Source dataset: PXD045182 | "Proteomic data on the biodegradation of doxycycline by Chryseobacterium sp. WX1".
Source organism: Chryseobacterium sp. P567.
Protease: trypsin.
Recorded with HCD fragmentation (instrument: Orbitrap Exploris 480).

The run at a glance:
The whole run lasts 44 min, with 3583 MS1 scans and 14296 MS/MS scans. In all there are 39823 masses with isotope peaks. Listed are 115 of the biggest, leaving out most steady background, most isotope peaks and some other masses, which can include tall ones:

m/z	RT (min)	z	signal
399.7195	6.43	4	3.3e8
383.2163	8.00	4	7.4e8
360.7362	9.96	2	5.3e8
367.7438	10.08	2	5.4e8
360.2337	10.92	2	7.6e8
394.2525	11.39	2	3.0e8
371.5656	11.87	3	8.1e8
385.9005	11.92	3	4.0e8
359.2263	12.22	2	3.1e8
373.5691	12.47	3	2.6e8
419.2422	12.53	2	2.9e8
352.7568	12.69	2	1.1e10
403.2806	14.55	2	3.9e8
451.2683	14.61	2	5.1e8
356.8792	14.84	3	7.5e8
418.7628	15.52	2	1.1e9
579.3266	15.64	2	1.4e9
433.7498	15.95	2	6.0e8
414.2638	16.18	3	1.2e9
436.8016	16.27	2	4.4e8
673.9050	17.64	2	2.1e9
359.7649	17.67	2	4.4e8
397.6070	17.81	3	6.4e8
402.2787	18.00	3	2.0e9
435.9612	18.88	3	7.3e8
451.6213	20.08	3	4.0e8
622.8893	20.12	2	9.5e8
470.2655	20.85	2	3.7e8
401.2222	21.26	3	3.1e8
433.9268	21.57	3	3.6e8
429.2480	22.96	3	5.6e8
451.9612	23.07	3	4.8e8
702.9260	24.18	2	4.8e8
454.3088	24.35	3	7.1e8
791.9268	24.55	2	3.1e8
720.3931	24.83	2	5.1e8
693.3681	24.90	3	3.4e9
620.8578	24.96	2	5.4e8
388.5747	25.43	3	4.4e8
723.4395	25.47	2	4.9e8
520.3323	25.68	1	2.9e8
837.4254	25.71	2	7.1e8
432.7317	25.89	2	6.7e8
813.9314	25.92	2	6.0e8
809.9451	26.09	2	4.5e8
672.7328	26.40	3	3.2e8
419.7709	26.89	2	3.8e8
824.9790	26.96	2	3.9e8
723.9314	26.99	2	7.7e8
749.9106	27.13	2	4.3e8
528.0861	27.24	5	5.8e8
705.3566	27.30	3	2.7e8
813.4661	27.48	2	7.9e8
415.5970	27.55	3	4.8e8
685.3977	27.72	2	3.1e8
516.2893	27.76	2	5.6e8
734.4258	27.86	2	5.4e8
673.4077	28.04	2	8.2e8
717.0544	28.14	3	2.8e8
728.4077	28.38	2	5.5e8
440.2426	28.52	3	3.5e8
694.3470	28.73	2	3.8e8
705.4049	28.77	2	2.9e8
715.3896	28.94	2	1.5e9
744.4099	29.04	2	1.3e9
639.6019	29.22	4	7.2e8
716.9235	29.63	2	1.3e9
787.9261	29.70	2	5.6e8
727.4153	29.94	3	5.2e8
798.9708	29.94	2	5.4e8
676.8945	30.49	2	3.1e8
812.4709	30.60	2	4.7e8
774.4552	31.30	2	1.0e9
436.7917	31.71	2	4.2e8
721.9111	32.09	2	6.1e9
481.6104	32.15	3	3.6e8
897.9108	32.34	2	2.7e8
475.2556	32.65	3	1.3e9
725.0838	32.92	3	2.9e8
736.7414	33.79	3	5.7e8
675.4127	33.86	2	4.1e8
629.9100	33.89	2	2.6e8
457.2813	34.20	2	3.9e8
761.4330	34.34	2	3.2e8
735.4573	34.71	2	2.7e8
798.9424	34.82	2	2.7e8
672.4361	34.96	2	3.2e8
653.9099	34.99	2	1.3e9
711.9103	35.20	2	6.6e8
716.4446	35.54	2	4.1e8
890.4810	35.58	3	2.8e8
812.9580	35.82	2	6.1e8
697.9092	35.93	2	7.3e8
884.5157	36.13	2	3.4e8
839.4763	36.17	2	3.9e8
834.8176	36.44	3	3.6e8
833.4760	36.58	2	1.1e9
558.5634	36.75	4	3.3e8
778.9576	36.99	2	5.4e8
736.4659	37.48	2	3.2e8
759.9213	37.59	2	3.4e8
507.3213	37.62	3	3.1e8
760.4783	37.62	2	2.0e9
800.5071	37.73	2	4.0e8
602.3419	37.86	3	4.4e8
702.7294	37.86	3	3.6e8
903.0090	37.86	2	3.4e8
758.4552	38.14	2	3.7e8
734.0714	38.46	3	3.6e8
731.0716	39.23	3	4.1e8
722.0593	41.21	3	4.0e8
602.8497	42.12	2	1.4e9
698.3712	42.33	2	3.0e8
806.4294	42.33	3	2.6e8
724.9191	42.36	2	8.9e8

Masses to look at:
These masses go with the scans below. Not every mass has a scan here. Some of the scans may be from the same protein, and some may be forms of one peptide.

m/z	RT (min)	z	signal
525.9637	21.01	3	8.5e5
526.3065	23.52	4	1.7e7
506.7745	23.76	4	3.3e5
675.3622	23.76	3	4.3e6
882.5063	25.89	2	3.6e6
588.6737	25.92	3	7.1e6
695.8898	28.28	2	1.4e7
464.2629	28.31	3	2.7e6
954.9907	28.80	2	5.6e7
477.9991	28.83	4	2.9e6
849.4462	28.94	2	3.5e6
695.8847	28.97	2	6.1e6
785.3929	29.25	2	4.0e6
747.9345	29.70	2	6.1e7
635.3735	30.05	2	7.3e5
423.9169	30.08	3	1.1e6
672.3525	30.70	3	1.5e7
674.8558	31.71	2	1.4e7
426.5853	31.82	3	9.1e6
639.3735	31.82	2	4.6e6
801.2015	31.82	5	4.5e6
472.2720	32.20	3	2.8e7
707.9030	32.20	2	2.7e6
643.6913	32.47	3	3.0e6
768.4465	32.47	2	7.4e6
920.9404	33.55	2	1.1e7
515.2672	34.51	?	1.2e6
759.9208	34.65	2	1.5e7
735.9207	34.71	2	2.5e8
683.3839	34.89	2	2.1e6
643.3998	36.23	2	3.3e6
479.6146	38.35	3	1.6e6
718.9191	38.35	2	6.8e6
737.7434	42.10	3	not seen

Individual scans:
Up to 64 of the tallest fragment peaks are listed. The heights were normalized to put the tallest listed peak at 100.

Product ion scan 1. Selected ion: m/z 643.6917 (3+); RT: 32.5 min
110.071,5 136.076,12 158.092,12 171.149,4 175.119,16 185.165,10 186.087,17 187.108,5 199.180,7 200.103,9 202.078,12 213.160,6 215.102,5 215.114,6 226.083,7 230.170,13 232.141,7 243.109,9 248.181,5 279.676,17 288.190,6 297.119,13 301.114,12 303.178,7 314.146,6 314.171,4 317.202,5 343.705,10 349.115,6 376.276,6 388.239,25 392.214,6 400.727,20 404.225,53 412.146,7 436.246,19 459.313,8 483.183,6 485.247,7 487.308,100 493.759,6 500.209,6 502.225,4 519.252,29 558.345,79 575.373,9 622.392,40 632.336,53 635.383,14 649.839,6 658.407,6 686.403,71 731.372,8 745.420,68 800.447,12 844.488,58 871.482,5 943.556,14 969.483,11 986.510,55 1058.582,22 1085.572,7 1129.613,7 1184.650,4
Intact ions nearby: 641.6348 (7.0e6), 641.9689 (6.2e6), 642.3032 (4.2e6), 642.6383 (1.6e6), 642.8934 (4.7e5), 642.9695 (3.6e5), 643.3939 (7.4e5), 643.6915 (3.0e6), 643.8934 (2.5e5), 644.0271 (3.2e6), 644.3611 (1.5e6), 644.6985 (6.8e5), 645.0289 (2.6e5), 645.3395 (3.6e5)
Best hit: (tmt)-SAVAQNADVVIIDTAGR [confident, 99%]
Matched peaks:
b3: 487.308
b4: 558.345
b5: 686.403
y7: 745.420
y8: 844.488
b8: 986.510
y6: 632.336
y4: 404.225
y5: 519.252
b2: 388.239
y10: 1058.582
internal NA: 186.087
y1: 175.119
y9: 943.556
tag ion: 230.170
internal NAD: 301.114
y1-NH3: 158.092
b6: 800.447
b8-NH3: 969.483
internal VI-CO: 185.165
internal AQ: 200.103
internal QN: 243.109
a3: 459.313
b9: 1085.572
y11: 1129.613
y2: 232.141
y3: 303.178
a5: 658.407
y2-NH3: 215.114
internal AQN: 314.146
internal VI: 213.160
b7: 871.482
internal DV-CO: 187.108
b1: 317.202
internal DV: 215.102
internal DVV: 314.171
y5-NH3: 502.225
b10: 1184.650

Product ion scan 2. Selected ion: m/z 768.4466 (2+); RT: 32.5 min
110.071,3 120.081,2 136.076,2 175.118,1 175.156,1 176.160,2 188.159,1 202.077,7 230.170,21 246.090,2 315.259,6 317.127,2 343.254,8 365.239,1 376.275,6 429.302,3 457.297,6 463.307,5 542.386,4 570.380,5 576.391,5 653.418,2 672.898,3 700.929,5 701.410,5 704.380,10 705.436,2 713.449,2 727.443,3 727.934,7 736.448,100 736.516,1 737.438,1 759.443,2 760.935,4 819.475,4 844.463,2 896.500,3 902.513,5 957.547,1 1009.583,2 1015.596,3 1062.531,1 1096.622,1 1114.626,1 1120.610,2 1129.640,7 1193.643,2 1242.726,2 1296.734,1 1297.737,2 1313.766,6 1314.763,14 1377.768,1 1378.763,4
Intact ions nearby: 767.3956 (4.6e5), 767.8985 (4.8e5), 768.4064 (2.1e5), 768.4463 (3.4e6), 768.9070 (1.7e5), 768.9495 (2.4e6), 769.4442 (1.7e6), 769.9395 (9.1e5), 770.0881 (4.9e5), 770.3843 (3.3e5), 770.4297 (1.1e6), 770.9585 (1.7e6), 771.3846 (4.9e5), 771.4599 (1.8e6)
Best hit: (tmt)-INLM(ox)NELSK(tmt) [confident, 99%]
Matched peaks:
parent-CH4SO++: 736.448
tag ion: 230.170
b1: 343.254
y8-CH4SO: 1129.640
b2: 457.297
y1: 376.275
a1: 315.259
y6-CH4SO: 902.513
y2: 463.307
b3: 570.380
y3: 576.391
a3: 542.386
y5: 819.475
b6-CH4SO: 896.500
y7-CH4SO: 1015.596
a2: 429.302
b4-CH4SO: 653.418
b7-CH4SO: 1009.583
y4: 705.436
y8: 1193.643
parent-H2O++: 759.443
b8-CH4SO: 1096.622

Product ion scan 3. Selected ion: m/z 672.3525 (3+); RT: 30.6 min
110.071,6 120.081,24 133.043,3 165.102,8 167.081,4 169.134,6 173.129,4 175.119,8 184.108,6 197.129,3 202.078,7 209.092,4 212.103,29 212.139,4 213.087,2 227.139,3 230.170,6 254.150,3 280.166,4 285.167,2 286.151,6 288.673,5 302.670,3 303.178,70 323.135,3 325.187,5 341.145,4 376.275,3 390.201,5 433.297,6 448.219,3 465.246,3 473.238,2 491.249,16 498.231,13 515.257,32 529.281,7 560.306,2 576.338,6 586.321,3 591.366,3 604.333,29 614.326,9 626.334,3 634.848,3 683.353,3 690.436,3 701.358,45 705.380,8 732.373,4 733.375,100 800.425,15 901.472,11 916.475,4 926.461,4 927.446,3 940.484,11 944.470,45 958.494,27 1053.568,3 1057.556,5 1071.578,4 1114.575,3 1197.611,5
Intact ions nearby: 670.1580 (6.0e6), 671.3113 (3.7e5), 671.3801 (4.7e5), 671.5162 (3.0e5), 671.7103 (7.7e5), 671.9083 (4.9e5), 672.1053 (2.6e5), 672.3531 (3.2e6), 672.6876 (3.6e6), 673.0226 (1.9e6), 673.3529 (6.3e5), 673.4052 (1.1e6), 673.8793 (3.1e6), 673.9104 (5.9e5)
Best hit: (tmt)-C(cam)TIEPNLGTVSVPDQR [confident, 99%]
Matched peaks:
b4: 733.375
y2: 303.178
b6: 944.470
y6: 701.358
y4: 515.257
internal PN: 212.103
b3: 604.333
y9: 958.494
b2: 491.249
y7: 800.425
y4-NH3: 498.231
y9-H2O: 940.484
y8: 901.472
y5: 614.326
y1: 175.119
a4: 705.380
tag ion: 230.170
y2-NH3: 286.151
internal VP-CO: 169.134
internal PN-CO: 184.108
a3: 576.338
internal PNL: 325.187
b7: 1057.556
b1: 390.201
b9-H2O: 1197.611
internal EPN: 341.145
a6: 916.475
b6-H2O: 926.461
y10: 1071.578
b8: 1114.575
y10-H2O: 1053.568
internal VP: 197.129
b6-NH3: 927.446
internal EPN-H2O: 323.135
b3-H2O: 586.321
C(cam) immonium: 133.043
y6-H2O: 683.353
internal PD: 213.087
b2-H2O: 473.238
y2-H2O: 285.167

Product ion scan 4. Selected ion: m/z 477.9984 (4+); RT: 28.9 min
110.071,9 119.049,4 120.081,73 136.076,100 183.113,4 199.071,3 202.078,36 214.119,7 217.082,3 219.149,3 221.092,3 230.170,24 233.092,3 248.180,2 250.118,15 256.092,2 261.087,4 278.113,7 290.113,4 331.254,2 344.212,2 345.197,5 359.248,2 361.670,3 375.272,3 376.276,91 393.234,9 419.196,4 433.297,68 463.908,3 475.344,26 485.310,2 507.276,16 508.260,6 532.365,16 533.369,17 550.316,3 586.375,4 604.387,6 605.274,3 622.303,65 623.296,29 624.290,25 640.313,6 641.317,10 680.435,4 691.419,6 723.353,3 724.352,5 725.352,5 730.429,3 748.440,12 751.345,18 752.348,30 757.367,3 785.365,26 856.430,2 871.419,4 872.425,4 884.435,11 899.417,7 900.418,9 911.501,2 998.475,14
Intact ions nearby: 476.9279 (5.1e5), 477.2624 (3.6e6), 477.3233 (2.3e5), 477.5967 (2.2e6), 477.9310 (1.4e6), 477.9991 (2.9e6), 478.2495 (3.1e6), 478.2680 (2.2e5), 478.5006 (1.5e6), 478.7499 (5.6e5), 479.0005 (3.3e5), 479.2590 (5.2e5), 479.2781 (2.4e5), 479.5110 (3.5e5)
Best hit: (tmt)-YNDYVNYGSEVK(tmt) [confident, 99%]
Matched peaks:
Y immonium: 136.076
y1: 376.276
b3: 622.303
y2: 475.344
b4: 785.365
tag ion: 230.170
b2: 507.276
internal NY-CO: 250.118
b6: 998.475
y5: 748.440
b5: 884.435
b1: 393.234
internal VN: 214.119
internal NY: 278.113
y3: 604.387
y4: 691.419
y3-H2O: 586.375
b3-NH3: 605.274
y5-H2O: 730.429
a4: 757.367
internal SE-H2O: 199.071
internal YG: 221.092
internal SE: 217.082
y1-NH3: 359.248
y6: 911.501

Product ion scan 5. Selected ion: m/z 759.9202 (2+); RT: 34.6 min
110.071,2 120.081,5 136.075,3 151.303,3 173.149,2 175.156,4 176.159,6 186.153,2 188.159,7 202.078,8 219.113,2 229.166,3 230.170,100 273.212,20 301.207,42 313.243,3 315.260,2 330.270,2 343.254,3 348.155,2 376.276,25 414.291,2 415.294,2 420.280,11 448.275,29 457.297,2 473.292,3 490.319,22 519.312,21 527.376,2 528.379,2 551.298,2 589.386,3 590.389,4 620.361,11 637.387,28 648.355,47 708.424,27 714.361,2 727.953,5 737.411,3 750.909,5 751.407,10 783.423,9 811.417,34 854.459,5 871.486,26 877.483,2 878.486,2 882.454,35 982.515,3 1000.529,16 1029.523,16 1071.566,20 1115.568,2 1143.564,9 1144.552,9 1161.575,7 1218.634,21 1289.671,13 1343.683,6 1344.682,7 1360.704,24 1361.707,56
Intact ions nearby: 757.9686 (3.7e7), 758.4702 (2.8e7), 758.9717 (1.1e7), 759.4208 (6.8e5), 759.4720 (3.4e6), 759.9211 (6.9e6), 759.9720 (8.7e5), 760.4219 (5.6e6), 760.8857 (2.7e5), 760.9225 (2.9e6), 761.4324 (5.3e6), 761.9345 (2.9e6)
Best hit: (tmt)-AFAEYAFNK(tmt) [confident, 99%]
Matched peaks:
tag ion: 230.170
b4: 648.355
b1: 301.207
b6: 882.454
b5: 811.417
b2: 448.275
y3: 637.387
y4: 708.424
y5: 871.486
y1: 376.276
y2: 490.319
y8: 1218.634
b3: 519.312
a1: 273.212
y7: 1071.566
b7: 1029.523
y6: 1000.529
a2: 420.280
y3-NH3: 620.361
parent-NH3++: 751.407
a5: 783.423
b8: 1143.564
F immonium: 120.081
parent-H2O++: 750.909
y5-NH3: 854.459
y2-NH3: 473.292
Y immonium: 136.075
y6-H2O: 982.515
internal FAE: 348.155
internal FA: 219.113
a8: 1115.568

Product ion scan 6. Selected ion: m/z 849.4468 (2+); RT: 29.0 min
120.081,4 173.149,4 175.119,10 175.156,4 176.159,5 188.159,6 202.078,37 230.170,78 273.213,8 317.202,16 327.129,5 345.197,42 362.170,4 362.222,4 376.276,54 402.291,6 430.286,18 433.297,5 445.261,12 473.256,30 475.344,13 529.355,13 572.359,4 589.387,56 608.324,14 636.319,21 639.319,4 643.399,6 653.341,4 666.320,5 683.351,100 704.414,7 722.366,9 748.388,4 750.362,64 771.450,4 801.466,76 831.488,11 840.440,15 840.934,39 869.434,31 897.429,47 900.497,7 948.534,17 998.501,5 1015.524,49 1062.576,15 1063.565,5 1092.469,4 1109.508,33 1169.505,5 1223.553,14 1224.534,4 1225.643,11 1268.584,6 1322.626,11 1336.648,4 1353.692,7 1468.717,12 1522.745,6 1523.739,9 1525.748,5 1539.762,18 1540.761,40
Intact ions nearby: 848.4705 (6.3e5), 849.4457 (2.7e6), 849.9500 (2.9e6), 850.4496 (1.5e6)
Best hit: (tmt)-SIVNQEDPYTFR [fairly confident, 90%]
Matched peaks:
y5: 683.351
tag ion: 230.170
b7: 1015.524
b2: 430.286
b1: 317.202
parent-H2O++: 840.440
b3: 529.355
y1: 175.119
b6: 900.497
b4: 643.399
a2: 402.291
y10: 1268.584
b7-NH3: 998.501
y5-NH3: 666.320
F immonium: 120.081
b5: 771.450
internal PYT: 362.170

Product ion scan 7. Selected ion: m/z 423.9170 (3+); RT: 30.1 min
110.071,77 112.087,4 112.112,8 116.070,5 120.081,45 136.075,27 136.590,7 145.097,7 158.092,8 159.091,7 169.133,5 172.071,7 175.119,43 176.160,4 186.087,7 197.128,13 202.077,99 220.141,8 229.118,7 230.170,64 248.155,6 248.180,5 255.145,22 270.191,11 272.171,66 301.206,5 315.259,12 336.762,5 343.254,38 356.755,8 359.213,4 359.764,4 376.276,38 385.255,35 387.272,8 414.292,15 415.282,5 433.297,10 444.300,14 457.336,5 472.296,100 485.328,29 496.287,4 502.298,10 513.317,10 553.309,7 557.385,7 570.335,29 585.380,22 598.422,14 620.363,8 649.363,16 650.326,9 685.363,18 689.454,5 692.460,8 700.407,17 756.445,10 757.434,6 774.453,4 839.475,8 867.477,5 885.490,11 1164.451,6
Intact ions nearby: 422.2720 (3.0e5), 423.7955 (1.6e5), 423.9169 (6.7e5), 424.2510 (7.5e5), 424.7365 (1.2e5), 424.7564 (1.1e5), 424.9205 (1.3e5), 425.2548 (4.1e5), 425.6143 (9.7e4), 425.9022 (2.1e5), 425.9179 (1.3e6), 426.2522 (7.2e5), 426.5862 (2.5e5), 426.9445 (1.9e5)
Best hit: (tmt)-IEIDGQIPR [confident, 99%]
Matched peaks:
b2: 472.296
y2: 272.171
tag ion: 230.170
y1: 175.119
b1: 343.254
y3: 385.255
y5: 570.335
b3: 585.380
y2-NH3: 255.145
y6: 685.363
b4: 700.407
a2: 444.300
a1: 315.259
b6: 885.490
y4: 513.317
y1-NH3: 158.092
y5-NH3: 553.309
internal ID: 229.118
y2++: 136.590
internal GQ: 186.087
a3: 557.385
b5: 757.434
b6-H2O: 867.477
y4-NH3: 496.287
R-NH3 immonium: 112.087

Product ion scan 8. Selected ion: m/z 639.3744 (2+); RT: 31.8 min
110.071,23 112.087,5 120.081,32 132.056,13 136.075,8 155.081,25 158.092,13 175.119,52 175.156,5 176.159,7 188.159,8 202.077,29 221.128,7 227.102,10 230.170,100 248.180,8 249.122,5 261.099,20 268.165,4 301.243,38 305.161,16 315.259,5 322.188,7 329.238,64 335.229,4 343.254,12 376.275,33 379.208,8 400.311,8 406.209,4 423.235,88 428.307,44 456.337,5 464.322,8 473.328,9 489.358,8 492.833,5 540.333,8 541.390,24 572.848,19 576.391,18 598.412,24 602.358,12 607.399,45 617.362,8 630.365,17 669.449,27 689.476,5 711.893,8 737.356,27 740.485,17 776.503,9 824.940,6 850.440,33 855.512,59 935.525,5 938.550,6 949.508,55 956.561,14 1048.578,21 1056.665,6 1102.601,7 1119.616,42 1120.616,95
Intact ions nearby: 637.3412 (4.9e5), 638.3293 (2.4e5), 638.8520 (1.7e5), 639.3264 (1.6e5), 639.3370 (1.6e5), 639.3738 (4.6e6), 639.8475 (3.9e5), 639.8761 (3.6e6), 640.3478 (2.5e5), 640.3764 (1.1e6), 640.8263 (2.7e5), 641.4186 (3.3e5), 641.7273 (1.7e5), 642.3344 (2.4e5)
Best hit: (tmt)-VVLGAADTFR [confident, 99%]
Matched peaks:
tag ion: 230.170
y3: 423.235
b1: 329.238
b7: 855.512
y9: 949.508
y1: 175.119
b2: 428.307
a1: 301.243
y8: 850.440
F immonium: 120.081
y7: 737.356
b5: 669.449
b4: 598.412
b3: 541.390
b6: 740.485
parent-H2O++: 630.365
y2-NH3: 305.161
b8: 956.561
y1-NH3: 158.092
a2: 400.311
internal TF-CO: 221.128
y2: 322.188
b8-H2O: 938.550
R-NH3 immonium: 112.087
internal TF: 249.122
y3-NH3: 406.209

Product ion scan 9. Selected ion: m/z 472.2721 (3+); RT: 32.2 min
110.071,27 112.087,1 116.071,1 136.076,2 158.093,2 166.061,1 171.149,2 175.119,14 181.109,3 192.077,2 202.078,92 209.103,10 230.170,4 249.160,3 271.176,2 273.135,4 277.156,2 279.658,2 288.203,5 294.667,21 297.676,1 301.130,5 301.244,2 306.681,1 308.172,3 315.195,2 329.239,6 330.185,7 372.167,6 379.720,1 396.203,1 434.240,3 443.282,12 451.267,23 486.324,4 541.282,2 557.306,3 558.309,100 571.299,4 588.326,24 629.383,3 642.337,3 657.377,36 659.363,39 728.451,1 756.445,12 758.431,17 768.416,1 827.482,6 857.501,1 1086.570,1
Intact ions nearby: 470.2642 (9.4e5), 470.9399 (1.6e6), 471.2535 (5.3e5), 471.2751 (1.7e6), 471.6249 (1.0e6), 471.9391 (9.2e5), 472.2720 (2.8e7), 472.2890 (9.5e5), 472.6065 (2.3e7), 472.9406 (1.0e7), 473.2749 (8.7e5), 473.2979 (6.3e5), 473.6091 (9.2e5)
Best hit: (tmt)-VNDVVAHYLR [confident, 99%]
Matched peaks:
b3: 558.309
y5: 659.363
b4: 657.377
H immonium: 110.071
y4: 588.326
y3: 451.267
y4++: 294.667
y6: 758.431
y1: 175.119
b2: 443.282
b5: 756.445
internal AH: 209.103
y5++: 330.185
b1: 329.239
internal AHY: 372.167
b6: 827.482
y2: 288.203
internal HY: 301.130
tag ion: 230.170
internal HY-CO: 273.135
y4-NH3: 571.299
internal YL-CO: 249.160
internal VAH: 308.172
y5-NH3: 642.337
a4: 629.383
y3-NH3: 434.240
internal AH-CO: 181.109
y2-NH3: 271.176
y1-NH3: 158.093
a1: 301.244
Y immonium: 136.076
internal YL: 277.156
b3-NH3: 541.282
a5: 728.451
y6++: 379.720
y9: 1086.570
y7: 857.501
R-NH3 immonium: 112.087

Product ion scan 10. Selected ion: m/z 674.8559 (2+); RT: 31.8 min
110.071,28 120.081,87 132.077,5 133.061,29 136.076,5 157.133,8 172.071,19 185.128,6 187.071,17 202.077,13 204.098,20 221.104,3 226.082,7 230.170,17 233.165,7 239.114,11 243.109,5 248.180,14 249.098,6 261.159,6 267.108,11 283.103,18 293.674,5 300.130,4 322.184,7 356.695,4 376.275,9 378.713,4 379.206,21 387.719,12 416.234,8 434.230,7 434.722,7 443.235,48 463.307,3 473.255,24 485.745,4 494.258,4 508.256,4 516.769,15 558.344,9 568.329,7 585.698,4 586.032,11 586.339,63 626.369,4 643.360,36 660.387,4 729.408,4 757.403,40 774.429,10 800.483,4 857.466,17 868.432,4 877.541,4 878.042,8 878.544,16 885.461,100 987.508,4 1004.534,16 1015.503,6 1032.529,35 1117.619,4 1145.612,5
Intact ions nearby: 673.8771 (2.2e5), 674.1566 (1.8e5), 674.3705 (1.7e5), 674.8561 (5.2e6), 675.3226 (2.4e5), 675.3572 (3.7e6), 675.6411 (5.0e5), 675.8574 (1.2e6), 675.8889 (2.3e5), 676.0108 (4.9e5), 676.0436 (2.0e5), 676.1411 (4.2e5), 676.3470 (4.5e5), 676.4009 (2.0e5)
Best hit: (tmt)-GEGLGNQFLAN [confident, 99%]
Matched peaks:
b7: 885.461
F immonium: 120.081
b4: 586.339
b6: 757.403
b5: 643.360
b8: 1032.529
y1: 133.061
b3: 473.255
y2: 204.098
internal GN: 172.071
tag ion: 230.170
y2-NH3: 187.071
a7: 857.466
a8: 1004.534
a4: 558.344
internal LA-CO: 157.133
b2: 416.234
internal FL-CO: 233.165
b4-H2O: 568.329
internal LA: 185.128
internal FL: 261.159
b8-NH3: 1015.503
internal NQ: 243.109
b9: 1145.612
a6: 729.408
b7-NH3: 868.432
internal GNQ: 300.130
a9: 1117.619

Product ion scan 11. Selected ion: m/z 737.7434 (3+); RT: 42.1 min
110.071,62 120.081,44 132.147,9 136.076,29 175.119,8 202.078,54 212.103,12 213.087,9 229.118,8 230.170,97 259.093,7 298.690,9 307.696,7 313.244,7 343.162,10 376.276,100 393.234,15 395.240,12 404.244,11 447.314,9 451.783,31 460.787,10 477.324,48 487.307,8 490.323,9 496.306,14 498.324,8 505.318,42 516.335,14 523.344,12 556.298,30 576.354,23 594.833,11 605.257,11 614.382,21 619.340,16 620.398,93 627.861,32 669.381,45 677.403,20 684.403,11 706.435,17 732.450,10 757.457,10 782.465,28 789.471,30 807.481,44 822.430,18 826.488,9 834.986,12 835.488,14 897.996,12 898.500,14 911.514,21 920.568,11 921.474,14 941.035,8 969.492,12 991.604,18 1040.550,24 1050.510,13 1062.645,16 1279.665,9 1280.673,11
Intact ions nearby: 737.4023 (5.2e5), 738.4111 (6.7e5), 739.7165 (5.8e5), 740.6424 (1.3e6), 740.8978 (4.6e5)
Best hit: (tmt)-LSYLTIAAVEDETAEK(tmt) [confident, 99%]
Matched peaks:
y1: 376.276
tag ion: 230.170
b5: 807.481
y2: 505.318
b5-H2O: 789.471
Y immonium: 136.076
y3: 576.354
y4: 677.403
b7: 991.604
b4: 706.435
b8: 1062.645
y6: 921.474
y7: 1050.510
b6: 920.568
y2-H2O: 487.307

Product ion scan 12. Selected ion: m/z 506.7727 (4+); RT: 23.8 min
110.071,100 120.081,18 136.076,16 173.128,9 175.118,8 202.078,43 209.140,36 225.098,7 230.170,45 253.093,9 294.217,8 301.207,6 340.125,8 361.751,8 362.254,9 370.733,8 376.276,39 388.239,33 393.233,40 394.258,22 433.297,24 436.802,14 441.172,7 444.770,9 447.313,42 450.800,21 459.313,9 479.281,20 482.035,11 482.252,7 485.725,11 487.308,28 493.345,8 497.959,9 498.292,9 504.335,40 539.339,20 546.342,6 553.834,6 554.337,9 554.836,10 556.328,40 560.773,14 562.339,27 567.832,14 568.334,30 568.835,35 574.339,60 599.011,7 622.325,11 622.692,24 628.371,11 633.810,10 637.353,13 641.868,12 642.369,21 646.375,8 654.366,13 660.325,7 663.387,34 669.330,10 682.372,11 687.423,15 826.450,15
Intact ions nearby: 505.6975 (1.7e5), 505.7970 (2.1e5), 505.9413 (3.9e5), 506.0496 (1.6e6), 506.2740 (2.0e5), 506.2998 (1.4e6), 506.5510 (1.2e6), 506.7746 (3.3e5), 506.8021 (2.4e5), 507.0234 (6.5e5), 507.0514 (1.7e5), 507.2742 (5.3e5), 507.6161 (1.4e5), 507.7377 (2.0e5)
Best hit: (tmt)-ASVSLATSDHYTN(deam)AK(tmt) [confident, 99%]
Matched peaks:
H immonium: 110.071
b4: 574.339
tag ion: 230.170
y2: 447.313
b4-H2O: 556.328
y1: 376.276
y4: 663.387
b2: 388.239
b3: 487.308
y3: 562.339
Y immonium: 136.076
y5: 826.450
b5: 687.423
y9++: 633.810
y10++: 669.330
a3: 459.313
internal DH: 253.093
internal SDH: 340.125
y10-H2O++: 660.325
internal TSDH: 441.172
internal DH-CO: 225.098
b1: 301.207
a4: 546.342

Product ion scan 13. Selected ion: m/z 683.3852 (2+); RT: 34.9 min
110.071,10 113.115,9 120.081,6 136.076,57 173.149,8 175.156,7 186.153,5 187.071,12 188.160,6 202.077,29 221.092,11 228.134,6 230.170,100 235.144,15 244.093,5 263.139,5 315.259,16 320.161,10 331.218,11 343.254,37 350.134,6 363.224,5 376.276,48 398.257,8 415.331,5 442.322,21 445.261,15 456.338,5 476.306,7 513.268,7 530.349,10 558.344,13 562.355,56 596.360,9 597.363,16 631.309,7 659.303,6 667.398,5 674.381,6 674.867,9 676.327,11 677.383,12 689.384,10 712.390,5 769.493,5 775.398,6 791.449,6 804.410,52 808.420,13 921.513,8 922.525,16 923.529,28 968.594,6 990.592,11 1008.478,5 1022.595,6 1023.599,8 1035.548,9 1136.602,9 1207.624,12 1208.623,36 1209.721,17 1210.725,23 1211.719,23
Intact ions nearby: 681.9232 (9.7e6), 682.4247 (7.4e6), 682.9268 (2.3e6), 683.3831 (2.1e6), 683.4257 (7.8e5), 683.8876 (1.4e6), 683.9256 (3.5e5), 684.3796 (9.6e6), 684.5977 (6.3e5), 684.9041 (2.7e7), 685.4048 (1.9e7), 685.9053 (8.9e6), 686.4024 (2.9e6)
Best hit: (tmt)-TNLMDWK(tmt) [confident, 99%]
Matched peaks:
tag ion: 230.170
y2: 562.355
b5: 804.410
y1: 376.276
b2: 445.261
b3: 558.344
y4: 808.420
y3: 677.383
b1: 331.218
b4: 689.384
a3: 530.349
y6: 1035.548
parent-NH3++: 674.867
y5: 921.513
parent-H2O++: 674.381

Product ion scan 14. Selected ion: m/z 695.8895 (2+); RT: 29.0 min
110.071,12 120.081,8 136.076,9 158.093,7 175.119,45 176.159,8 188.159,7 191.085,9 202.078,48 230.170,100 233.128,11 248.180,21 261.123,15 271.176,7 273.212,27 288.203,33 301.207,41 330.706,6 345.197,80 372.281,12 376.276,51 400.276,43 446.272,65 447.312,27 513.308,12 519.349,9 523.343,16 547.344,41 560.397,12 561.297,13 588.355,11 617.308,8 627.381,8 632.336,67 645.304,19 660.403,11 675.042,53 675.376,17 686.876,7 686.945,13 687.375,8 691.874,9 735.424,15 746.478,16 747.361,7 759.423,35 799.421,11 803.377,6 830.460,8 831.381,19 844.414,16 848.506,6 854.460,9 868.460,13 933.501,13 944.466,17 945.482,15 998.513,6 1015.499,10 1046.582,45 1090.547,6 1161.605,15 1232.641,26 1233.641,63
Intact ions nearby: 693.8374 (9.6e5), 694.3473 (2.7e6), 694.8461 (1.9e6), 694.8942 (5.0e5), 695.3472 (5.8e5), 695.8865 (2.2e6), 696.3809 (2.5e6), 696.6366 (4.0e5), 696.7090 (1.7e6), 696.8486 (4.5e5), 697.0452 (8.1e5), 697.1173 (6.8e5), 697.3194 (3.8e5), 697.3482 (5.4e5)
Best hit: (tmt)-N(deam)GNEWIAK(tmt) [confident, 99%]
Matched peaks:
tag ion: 230.170
b1: 345.197
y1: 376.276
y7: 1046.582
y2: 447.312
b4: 645.304
b5: 831.381
b6: 944.466
y4: 746.478
y3: 560.397
b7: 1015.499
parent-NH3++: 687.375
a4: 617.308

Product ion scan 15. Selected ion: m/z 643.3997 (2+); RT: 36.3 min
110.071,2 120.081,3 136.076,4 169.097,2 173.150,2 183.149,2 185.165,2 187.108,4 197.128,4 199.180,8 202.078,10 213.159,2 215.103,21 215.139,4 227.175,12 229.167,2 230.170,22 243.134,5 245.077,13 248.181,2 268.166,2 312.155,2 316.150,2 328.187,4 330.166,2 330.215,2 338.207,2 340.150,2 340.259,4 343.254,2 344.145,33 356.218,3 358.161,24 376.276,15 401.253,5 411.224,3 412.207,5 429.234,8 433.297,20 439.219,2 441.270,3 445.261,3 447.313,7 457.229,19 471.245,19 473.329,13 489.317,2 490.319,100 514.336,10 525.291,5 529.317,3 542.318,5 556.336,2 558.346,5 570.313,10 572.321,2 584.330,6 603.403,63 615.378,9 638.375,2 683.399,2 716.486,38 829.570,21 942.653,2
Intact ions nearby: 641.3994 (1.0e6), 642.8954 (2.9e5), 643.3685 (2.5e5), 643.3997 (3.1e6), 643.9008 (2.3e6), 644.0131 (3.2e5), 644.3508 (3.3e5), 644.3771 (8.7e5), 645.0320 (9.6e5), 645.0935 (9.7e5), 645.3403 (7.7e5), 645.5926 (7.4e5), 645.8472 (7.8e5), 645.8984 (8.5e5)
Best hit: VDEILLLGGK(tmt) [confident, 99%]
Matched peaks:
y3: 490.319
y4: 603.403
y5: 716.486
b3: 344.145
internal DEI: 358.161
tag ion: 230.170
b2: 215.103
y6: 829.570
y2: 433.297
b4: 457.229
internal DEIL: 471.245
y1: 376.276
internal DE: 245.077
internal IL: 227.175
b5: 570.313
internal IL-CO: 199.180
a4: 429.234
a5: 542.318
internal EI: 243.134
internal ILL: 340.259
a2: 187.108
internal EI-CO: 215.139
internal EIL: 356.218
b6: 683.399
internal DEI-H2O: 340.150
a3: 316.150
b4-H2O: 439.219
internal EIL-H2O: 338.207
y7: 942.653

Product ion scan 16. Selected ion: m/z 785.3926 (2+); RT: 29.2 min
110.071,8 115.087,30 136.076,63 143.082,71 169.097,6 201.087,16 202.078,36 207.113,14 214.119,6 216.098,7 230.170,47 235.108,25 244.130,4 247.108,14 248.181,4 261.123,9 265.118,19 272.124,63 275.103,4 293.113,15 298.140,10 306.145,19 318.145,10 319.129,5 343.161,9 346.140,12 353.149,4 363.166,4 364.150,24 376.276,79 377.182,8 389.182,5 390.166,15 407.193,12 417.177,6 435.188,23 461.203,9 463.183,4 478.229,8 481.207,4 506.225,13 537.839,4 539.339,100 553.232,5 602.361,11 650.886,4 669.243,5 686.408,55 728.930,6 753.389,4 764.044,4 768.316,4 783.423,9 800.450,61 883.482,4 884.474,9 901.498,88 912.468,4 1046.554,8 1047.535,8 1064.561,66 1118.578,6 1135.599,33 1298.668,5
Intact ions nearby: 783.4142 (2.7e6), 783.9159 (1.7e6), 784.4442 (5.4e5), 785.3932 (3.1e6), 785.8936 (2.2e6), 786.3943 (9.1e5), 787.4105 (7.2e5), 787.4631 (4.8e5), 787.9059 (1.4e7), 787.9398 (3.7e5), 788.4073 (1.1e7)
Best hit: AAEYAYTNFYK(tmt) [confident, 99%]
Matched peaks:
y2: 539.339
y5: 901.498
y1: 376.276
b2: 143.082
y6: 1064.561
Y immonium: 136.076
b3: 272.124
y4: 800.450
y3: 686.408
tag ion: 230.170
y7: 1135.599
a2: 115.087
internal YA: 235.108
internal AEY: 364.150
b4: 435.188
internal YT: 265.118
internal AE: 201.087
internal EY: 293.113
internal YA-CO: 207.113
internal YT-H2O: 247.108
b5: 506.225
a4: 407.193
internal AEY-H2O: 346.140
y4-NH3: 783.423
y5-NH3: 884.474
a5: 478.229
y6-NH3: 1047.535
y6-H2O: 1046.554
internal TN: 216.098
b4-H2O: 417.177
y7-NH3: 1118.578
y8: 1298.668
a3: 244.130
internal EY-H2O: 275.103
y5-H2O: 883.482
internal TNF: 363.166

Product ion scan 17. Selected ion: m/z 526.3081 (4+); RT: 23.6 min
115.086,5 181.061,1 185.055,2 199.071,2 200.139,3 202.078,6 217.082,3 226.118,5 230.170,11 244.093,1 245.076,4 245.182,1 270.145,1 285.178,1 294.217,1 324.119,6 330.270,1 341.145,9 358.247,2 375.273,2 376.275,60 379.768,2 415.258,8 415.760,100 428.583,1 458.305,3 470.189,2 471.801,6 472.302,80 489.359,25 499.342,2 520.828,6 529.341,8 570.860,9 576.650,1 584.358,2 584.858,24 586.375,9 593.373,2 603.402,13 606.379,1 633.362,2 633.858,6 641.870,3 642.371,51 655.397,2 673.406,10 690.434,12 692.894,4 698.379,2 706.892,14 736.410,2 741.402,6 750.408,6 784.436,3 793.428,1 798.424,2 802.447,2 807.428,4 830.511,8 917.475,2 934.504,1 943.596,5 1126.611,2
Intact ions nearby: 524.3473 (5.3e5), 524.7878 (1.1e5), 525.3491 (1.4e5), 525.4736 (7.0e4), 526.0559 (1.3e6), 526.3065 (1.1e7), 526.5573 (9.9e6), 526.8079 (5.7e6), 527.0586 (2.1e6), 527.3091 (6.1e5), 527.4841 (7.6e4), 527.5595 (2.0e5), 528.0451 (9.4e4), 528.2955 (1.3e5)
Best hit: (tmt)-K(tmt)QDLPQDESNLK(tmt) [confident, 99%]
Matched peaks:
b3++: 415.760
b4++: 472.302
y1: 376.275
b7++: 642.371
y2: 489.359
b6++: 584.858
b8++: 706.892
y3: 603.402
y4: 690.434
tag ion: 230.170
y4-NH3: 673.406
internal PQD: 341.145
y3-NH3: 586.375
b3: 830.511
b9-H2O++: 741.402
b5++: 520.828
b7-NH3++: 633.858
b9++: 750.408
b4: 943.596
internal PQ: 226.118
b10++: 807.428
internal DE: 245.076
internal ES: 217.082
y5-NH3: 802.447
y6-NH3: 917.475
internal ES-H2O: 199.071
b8-NH3++: 698.379
b10-H2O++: 798.424
b2++: 358.247
internal PQDE: 470.189
b7-H2O++: 633.362
y6: 934.504
y2++: 245.182
internal QD: 244.093
b1++: 294.217

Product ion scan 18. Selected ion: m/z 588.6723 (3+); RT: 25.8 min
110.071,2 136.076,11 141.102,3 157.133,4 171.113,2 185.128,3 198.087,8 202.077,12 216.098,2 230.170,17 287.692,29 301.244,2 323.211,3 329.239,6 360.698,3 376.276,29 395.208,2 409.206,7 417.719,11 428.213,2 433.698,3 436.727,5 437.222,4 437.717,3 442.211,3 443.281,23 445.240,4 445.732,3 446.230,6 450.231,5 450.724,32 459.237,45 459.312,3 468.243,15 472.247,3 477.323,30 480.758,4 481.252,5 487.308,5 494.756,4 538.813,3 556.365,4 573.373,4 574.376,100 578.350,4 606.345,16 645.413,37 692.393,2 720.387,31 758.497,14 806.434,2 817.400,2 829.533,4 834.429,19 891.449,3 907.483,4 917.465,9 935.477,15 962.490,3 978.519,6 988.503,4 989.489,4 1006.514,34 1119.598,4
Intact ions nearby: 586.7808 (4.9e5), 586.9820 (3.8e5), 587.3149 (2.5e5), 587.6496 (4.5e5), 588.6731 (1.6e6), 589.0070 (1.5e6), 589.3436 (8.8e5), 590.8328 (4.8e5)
Best hit: (tmt)-VNYNNTAIAPTK(tmt) [confident, 99%]
Matched peaks:
y3: 574.376
y4: 645.413
b7: 1006.514
b4: 720.387
y2: 477.323
y3++: 287.692
y1: 376.276
b2: 443.281
b5: 834.429
tag ion: 230.170
b3: 606.345
b6: 935.477
y5: 758.497
Y immonium: 136.076
b6-H2O: 917.465
internal NT-H2O: 198.087
a7: 978.519
b1: 329.239
b7-H2O: 988.503
b7-NH3: 989.489
a3: 578.350
b8: 1119.598
internal AI-CO: 157.133
a6: 907.483
y3-H2O: 556.365
y6: 829.533
internal AI: 185.128
y2-H2O: 459.312
y4++: 323.211
internal NT: 216.098
b5-NH3: 817.400
a4: 692.393
a1: 301.244
a5: 806.434

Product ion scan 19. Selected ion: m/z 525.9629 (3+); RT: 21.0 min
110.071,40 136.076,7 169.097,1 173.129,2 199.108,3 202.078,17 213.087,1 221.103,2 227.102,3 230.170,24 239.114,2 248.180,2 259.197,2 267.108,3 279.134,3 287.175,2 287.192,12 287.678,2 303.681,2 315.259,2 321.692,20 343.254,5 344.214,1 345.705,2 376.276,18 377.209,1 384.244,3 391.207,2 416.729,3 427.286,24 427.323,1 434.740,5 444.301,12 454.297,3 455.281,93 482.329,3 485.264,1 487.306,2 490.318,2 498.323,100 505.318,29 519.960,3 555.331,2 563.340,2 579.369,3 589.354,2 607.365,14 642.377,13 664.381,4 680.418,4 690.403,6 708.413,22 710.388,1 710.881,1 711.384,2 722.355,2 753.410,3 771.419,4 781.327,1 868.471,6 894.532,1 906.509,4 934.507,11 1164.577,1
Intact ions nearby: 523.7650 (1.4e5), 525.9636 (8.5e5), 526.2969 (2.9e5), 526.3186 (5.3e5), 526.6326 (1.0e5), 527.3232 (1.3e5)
Best hit: (tmt)-LTYTPEHEK(tmt) [confident, 99%]
Matched peaks:
H immonium: 110.071
y2: 505.318
tag ion: 230.170
b4: 708.413
y3++: 321.692
y1: 376.276
b3: 607.365
y3: 642.377
b2: 444.301
b6: 934.507
Y immonium: 136.076
y5: 868.471
b4-H2O: 690.403
y5++: 434.740
b1: 343.254
y4: 771.419
a6: 906.509
a4: 680.418
parent-H2O+++: 519.960
a3: 579.369
y4-H2O: 753.410
y2-H2O: 487.306
b3-H2O: 589.354
a1: 315.259
y4-H2O++: 377.209
y6++: 485.264

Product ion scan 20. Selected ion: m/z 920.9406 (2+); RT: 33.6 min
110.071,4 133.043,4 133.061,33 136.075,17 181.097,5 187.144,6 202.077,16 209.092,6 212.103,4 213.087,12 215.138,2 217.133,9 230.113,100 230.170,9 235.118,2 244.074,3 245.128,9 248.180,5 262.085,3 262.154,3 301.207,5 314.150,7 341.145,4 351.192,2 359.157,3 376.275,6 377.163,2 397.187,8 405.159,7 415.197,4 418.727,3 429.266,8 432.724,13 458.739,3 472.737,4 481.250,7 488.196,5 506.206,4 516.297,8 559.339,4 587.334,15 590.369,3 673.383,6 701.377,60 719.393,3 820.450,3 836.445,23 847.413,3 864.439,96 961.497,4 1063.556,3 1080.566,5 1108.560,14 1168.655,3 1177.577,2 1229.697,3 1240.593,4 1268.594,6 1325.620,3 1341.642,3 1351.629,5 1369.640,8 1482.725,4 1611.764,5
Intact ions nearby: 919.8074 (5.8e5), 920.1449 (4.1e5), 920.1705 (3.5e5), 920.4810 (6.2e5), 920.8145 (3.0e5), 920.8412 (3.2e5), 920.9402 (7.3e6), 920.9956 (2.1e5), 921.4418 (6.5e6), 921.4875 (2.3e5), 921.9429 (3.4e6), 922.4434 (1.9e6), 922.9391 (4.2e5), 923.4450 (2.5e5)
Best hit: (tmt)-AQSANYPFC(cam)TIEPN [confident, 99%]
Matched peaks:
y2: 230.113
b6: 864.439
b5: 701.377
y1: 133.061
a6: 836.445
Y immonium: 136.075
b4: 587.334
b8: 1108.560
y2-NH3: 213.087
internal PF: 245.128
internal PF-CO: 217.133
tag ion: 230.170
b3: 516.297
b2: 429.266
b10: 1369.640
internal PFC(cam): 405.159
internal TI-CO: 187.144
b9: 1268.594
a5: 673.383
b1: 301.207
b10-H2O: 1351.629
b12: 1611.764
a8: 1080.566
a9: 1240.593
y3-H2O: 341.145
y2-H2O: 212.103
b7: 961.497
C(cam) immonium: 133.043
internal PFC(cam)T: 506.206
a4: 559.339
b11: 1482.725
internal C(cam)T-H2O: 244.074
b6-NH3: 847.413
internal C(cam)T: 262.085
y3: 359.157
a10: 1341.642
internal TI: 215.138

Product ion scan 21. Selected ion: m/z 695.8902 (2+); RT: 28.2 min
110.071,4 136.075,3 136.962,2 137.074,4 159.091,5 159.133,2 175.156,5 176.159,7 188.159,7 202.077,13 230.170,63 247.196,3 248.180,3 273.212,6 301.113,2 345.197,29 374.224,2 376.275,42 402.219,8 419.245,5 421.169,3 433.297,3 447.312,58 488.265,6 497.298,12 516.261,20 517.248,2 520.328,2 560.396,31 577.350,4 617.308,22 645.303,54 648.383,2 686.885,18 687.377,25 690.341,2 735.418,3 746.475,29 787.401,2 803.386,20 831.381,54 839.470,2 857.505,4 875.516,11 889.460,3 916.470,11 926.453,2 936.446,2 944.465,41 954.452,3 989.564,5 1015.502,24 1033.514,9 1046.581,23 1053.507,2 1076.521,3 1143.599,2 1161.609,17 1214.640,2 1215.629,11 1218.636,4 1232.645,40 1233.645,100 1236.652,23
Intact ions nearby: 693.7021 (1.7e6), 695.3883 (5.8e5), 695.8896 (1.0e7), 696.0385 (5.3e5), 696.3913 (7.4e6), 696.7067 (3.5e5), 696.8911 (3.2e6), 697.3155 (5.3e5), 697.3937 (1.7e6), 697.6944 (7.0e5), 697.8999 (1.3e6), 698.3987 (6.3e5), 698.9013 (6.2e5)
The same precursor as scan 14. The peaks in common include scan 14's b5, b6, b7, y1, y2, y3, y4 and y7.
Best hit: (tmt)-N(deam)GNEWIAK(tmt) [confident, 99%]
Matched peaks:
tag ion: 230.170
y2: 447.312
b4: 645.303
b5: 831.381
y1: 376.275
b6: 944.465
y3: 560.396
b1: 345.197
y4: 746.475
parent-NH3++: 687.377
b7: 1015.502
y7: 1046.581
a4: 617.308
b3: 516.261
a5: 803.386
parent-H2O++: 686.885
y5: 875.516
a6: 916.470
b2: 402.219
a3: 488.265
y6: 989.564
W immonium: 159.091
y5-H2O: 857.505
a2: 374.224
b6-H2O: 926.453
internal GNE: 301.113

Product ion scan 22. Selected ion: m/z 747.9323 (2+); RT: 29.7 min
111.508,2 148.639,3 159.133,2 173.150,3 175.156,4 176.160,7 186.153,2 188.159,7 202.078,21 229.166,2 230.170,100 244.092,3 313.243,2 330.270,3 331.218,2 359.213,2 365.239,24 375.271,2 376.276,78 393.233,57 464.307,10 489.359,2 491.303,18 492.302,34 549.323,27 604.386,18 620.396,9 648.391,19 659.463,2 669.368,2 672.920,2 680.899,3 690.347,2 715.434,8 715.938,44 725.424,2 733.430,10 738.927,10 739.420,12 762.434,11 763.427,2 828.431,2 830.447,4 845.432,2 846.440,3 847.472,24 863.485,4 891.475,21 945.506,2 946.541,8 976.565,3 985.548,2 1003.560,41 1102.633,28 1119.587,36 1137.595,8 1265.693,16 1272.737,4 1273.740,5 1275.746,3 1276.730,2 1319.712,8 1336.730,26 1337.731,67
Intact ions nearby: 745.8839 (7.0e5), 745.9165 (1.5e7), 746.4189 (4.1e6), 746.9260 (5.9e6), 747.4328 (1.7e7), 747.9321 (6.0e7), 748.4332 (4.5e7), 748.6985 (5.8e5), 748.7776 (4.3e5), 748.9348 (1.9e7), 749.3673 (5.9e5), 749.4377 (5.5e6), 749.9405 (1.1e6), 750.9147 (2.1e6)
Best hit: (tmt)-YVGVNELDK(tmt) [confident, 99%]
Matched peaks:
tag ion: 230.170
y1: 376.276
b1: 393.233
y7: 1003.560
b8: 1119.587
b2: 492.302
y8: 1102.633
b3: 549.323
a1: 365.239
y5: 847.472
b6: 891.475
b4: 648.391
y2: 491.303
y3: 604.386
parent-NH3++: 739.420
b5: 762.434
a2: 464.307
parent-H2O++: 738.927
y4: 733.430
a4: 620.396
y6: 946.541
a6: 863.485
y5-NH3: 830.447
internal NE: 244.092
y7-H2O: 985.548

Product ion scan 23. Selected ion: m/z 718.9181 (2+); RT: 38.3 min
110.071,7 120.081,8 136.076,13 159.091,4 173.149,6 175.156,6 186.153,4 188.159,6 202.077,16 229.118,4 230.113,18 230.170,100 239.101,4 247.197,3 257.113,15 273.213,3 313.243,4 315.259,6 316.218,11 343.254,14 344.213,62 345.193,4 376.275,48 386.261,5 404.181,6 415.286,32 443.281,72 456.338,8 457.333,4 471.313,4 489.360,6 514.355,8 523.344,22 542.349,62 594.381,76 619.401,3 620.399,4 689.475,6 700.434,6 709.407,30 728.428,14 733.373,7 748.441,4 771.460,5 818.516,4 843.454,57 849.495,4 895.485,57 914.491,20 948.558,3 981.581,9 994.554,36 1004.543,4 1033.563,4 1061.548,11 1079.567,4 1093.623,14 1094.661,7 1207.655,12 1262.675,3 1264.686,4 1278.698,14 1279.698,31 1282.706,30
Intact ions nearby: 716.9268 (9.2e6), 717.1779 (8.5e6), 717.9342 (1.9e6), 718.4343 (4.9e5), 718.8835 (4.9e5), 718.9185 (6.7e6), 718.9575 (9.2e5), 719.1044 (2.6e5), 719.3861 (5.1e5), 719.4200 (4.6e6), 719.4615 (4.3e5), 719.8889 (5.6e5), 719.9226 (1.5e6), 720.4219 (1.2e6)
Best hit: (tmt)-NVVWDAFK(tmt) [confident, 99%]
Matched peaks:
tag ion: 230.170
y3: 594.381
b2: 443.281
b1: 344.213
b3: 542.349
y5: 895.485
b5: 843.454
y1: 376.275
y6: 994.554
a2: 415.286
y4: 709.407
y2: 523.344
b6: 914.491
b4: 728.428
y7: 1093.623
a1: 316.218
F immonium: 120.081
a3: 514.355
a4: 700.434
W immonium: 159.091

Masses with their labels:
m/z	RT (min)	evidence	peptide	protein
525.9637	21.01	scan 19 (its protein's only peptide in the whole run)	(tmt)-LTYTPEHEK(tmt)	Wzz/FepE/Etk N-terminal domain-containing protein (A0AAJ1VIC0) (rests on one peptide)
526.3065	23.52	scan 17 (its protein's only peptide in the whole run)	(tmt)-K(tmt)QDLPQDESNLK(tmt)	HTH cro/C1-type domain-containing protein (A0A411DNR7) (rests on one peptide)
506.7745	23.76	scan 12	(tmt)-ASVSLATSDHYTN(deam)AK(tmt)	ssb
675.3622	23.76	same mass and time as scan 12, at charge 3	(tmt)-ASVSLATSDHYTN(deam)AK(tmt)	ssb
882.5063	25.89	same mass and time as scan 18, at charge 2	(tmt)-VNYNNTAIAPTK(tmt)	Translocation/assembly module TamB (A0A411DKE7)
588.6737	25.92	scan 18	(tmt)-VNYNNTAIAPTK(tmt)	Translocation/assembly module TamB (A0A411DKE7)
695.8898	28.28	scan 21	(tmt)-N(deam)GNEWIAK(tmt)	ychF
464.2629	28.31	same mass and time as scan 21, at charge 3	(tmt)-N(deam)GNEWIAK(tmt)	ychF
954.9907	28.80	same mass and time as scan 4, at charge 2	(tmt)-YNDYVNYGSEVK(tmt)	ychF
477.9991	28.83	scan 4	(tmt)-YNDYVNYGSEVK(tmt)	ychF
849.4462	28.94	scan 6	(tmt)-SIVNQEDPYTFR	kup
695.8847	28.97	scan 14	(tmt)-N(deam)GNEWIAK(tmt)	ychF
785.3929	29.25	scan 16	AAEYAYTNFYK(tmt)	Peptidase S8 (A0A411DQV9)
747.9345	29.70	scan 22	(tmt)-YVGVNELDK(tmt)	ftsY
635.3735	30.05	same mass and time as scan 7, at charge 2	(tmt)-IEIDGQIPR	Translocation/assembly module TamB (A0A411DKE7)
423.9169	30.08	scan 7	(tmt)-IEIDGQIPR	Translocation/assembly module TamB (A0A411DKE7)
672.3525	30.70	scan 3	(tmt)-C(cam)TIEPNLGTVSVPDQR	ychF
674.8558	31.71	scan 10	(tmt)-GEGLGNQFLAN	ychF
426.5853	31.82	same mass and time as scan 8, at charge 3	(tmt)-VVLGAADTFR	ftsY
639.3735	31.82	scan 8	(tmt)-VVLGAADTFR	ftsY
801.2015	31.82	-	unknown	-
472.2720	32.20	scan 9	(tmt)-VNDVVAHYLR	Glycerol-3-phosphate dehydrogenase (A0A411DU34)
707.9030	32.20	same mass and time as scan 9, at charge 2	(tmt)-VNDVVAHYLR	Glycerol-3-phosphate dehydrogenase (A0A411DU34)
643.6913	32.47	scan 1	(tmt)-SAVAQNADVVIIDTAGR	ftsY
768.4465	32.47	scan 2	(tmt)-INLM(ox)NELSK(tmt)	ftsY
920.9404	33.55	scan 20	(tmt)-AQSANYPFC(cam)TIEPN	ychF
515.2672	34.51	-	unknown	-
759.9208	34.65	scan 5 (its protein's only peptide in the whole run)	(tmt)-AFAEYAFNK(tmt)	DNA polymerase III subunit alpha (A0A411DLM8) (rests on one peptide)
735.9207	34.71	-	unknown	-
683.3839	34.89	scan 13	(tmt)-TNLMDWK(tmt)	Outer membrane protein/protective antigen OMA87 (A0A411DHC4)
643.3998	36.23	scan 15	VDEILLLGGK(tmt)	ssb
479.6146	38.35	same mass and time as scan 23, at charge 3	(tmt)-NVVWDAFK(tmt)	Peptidase S8 (A0A411DQV9)
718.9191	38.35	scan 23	(tmt)-NVVWDAFK(tmt)	Peptidase S8 (A0A411DQV9)
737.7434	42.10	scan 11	(tmt)-LSYLTIAAVEDETAEK(tmt)	Glycerol-3-phosphate dehydrogenase (A0A411DU34)

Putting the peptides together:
- Scans 1, 2, 8 and 22: 4 peptides of Signal recognition particle receptor FtsY (ftsY, A0A1N7LSQ4, Chryseobacterium gambrini). These scans cover residues 79-87, 145-154, 191-207 and 212-220 of its 317 residues.
- Scans 3, 4, 10, 14, 20 and 21: 5 peptides of Ribosome-binding ATPase YchF (ychF, A0A411DMJ1, Chryseobacterium indologenes). These scans cover residues 25-48, 81-91, 213-220 and 324-335 of its 363 residues.
- Scans 7 and 18: 2 peptides of Translocation/assembly module TamB (EU348_06300, A0A411DKE7, Chryseobacterium indologenes). These scans cover residues 337-348 and 859-867 of its 1675 residues.
- Scans 9 and 11: 2 peptides of Glycerol-3-phosphate dehydrogenase (EU348_14760, A0A411DU34, Chryseobacterium indologenes). These scans cover residues 130-139 and 166-181 of its 346 residues.
- Scans 12 and 15: 2 peptides of Single-stranded DNA-binding protein (ssb, A0A411DQH4, Chryseobacterium indologenes). These scans cover residues 29-43 and 101-110 of its 110 residues.
- Scans 16 and 23: 2 peptides of Peptidase S8 (EU348_16830, A0A411DQV9, Chryseobacterium indologenes). These scans cover residues 375-382 and 531-541 of its 560 residues.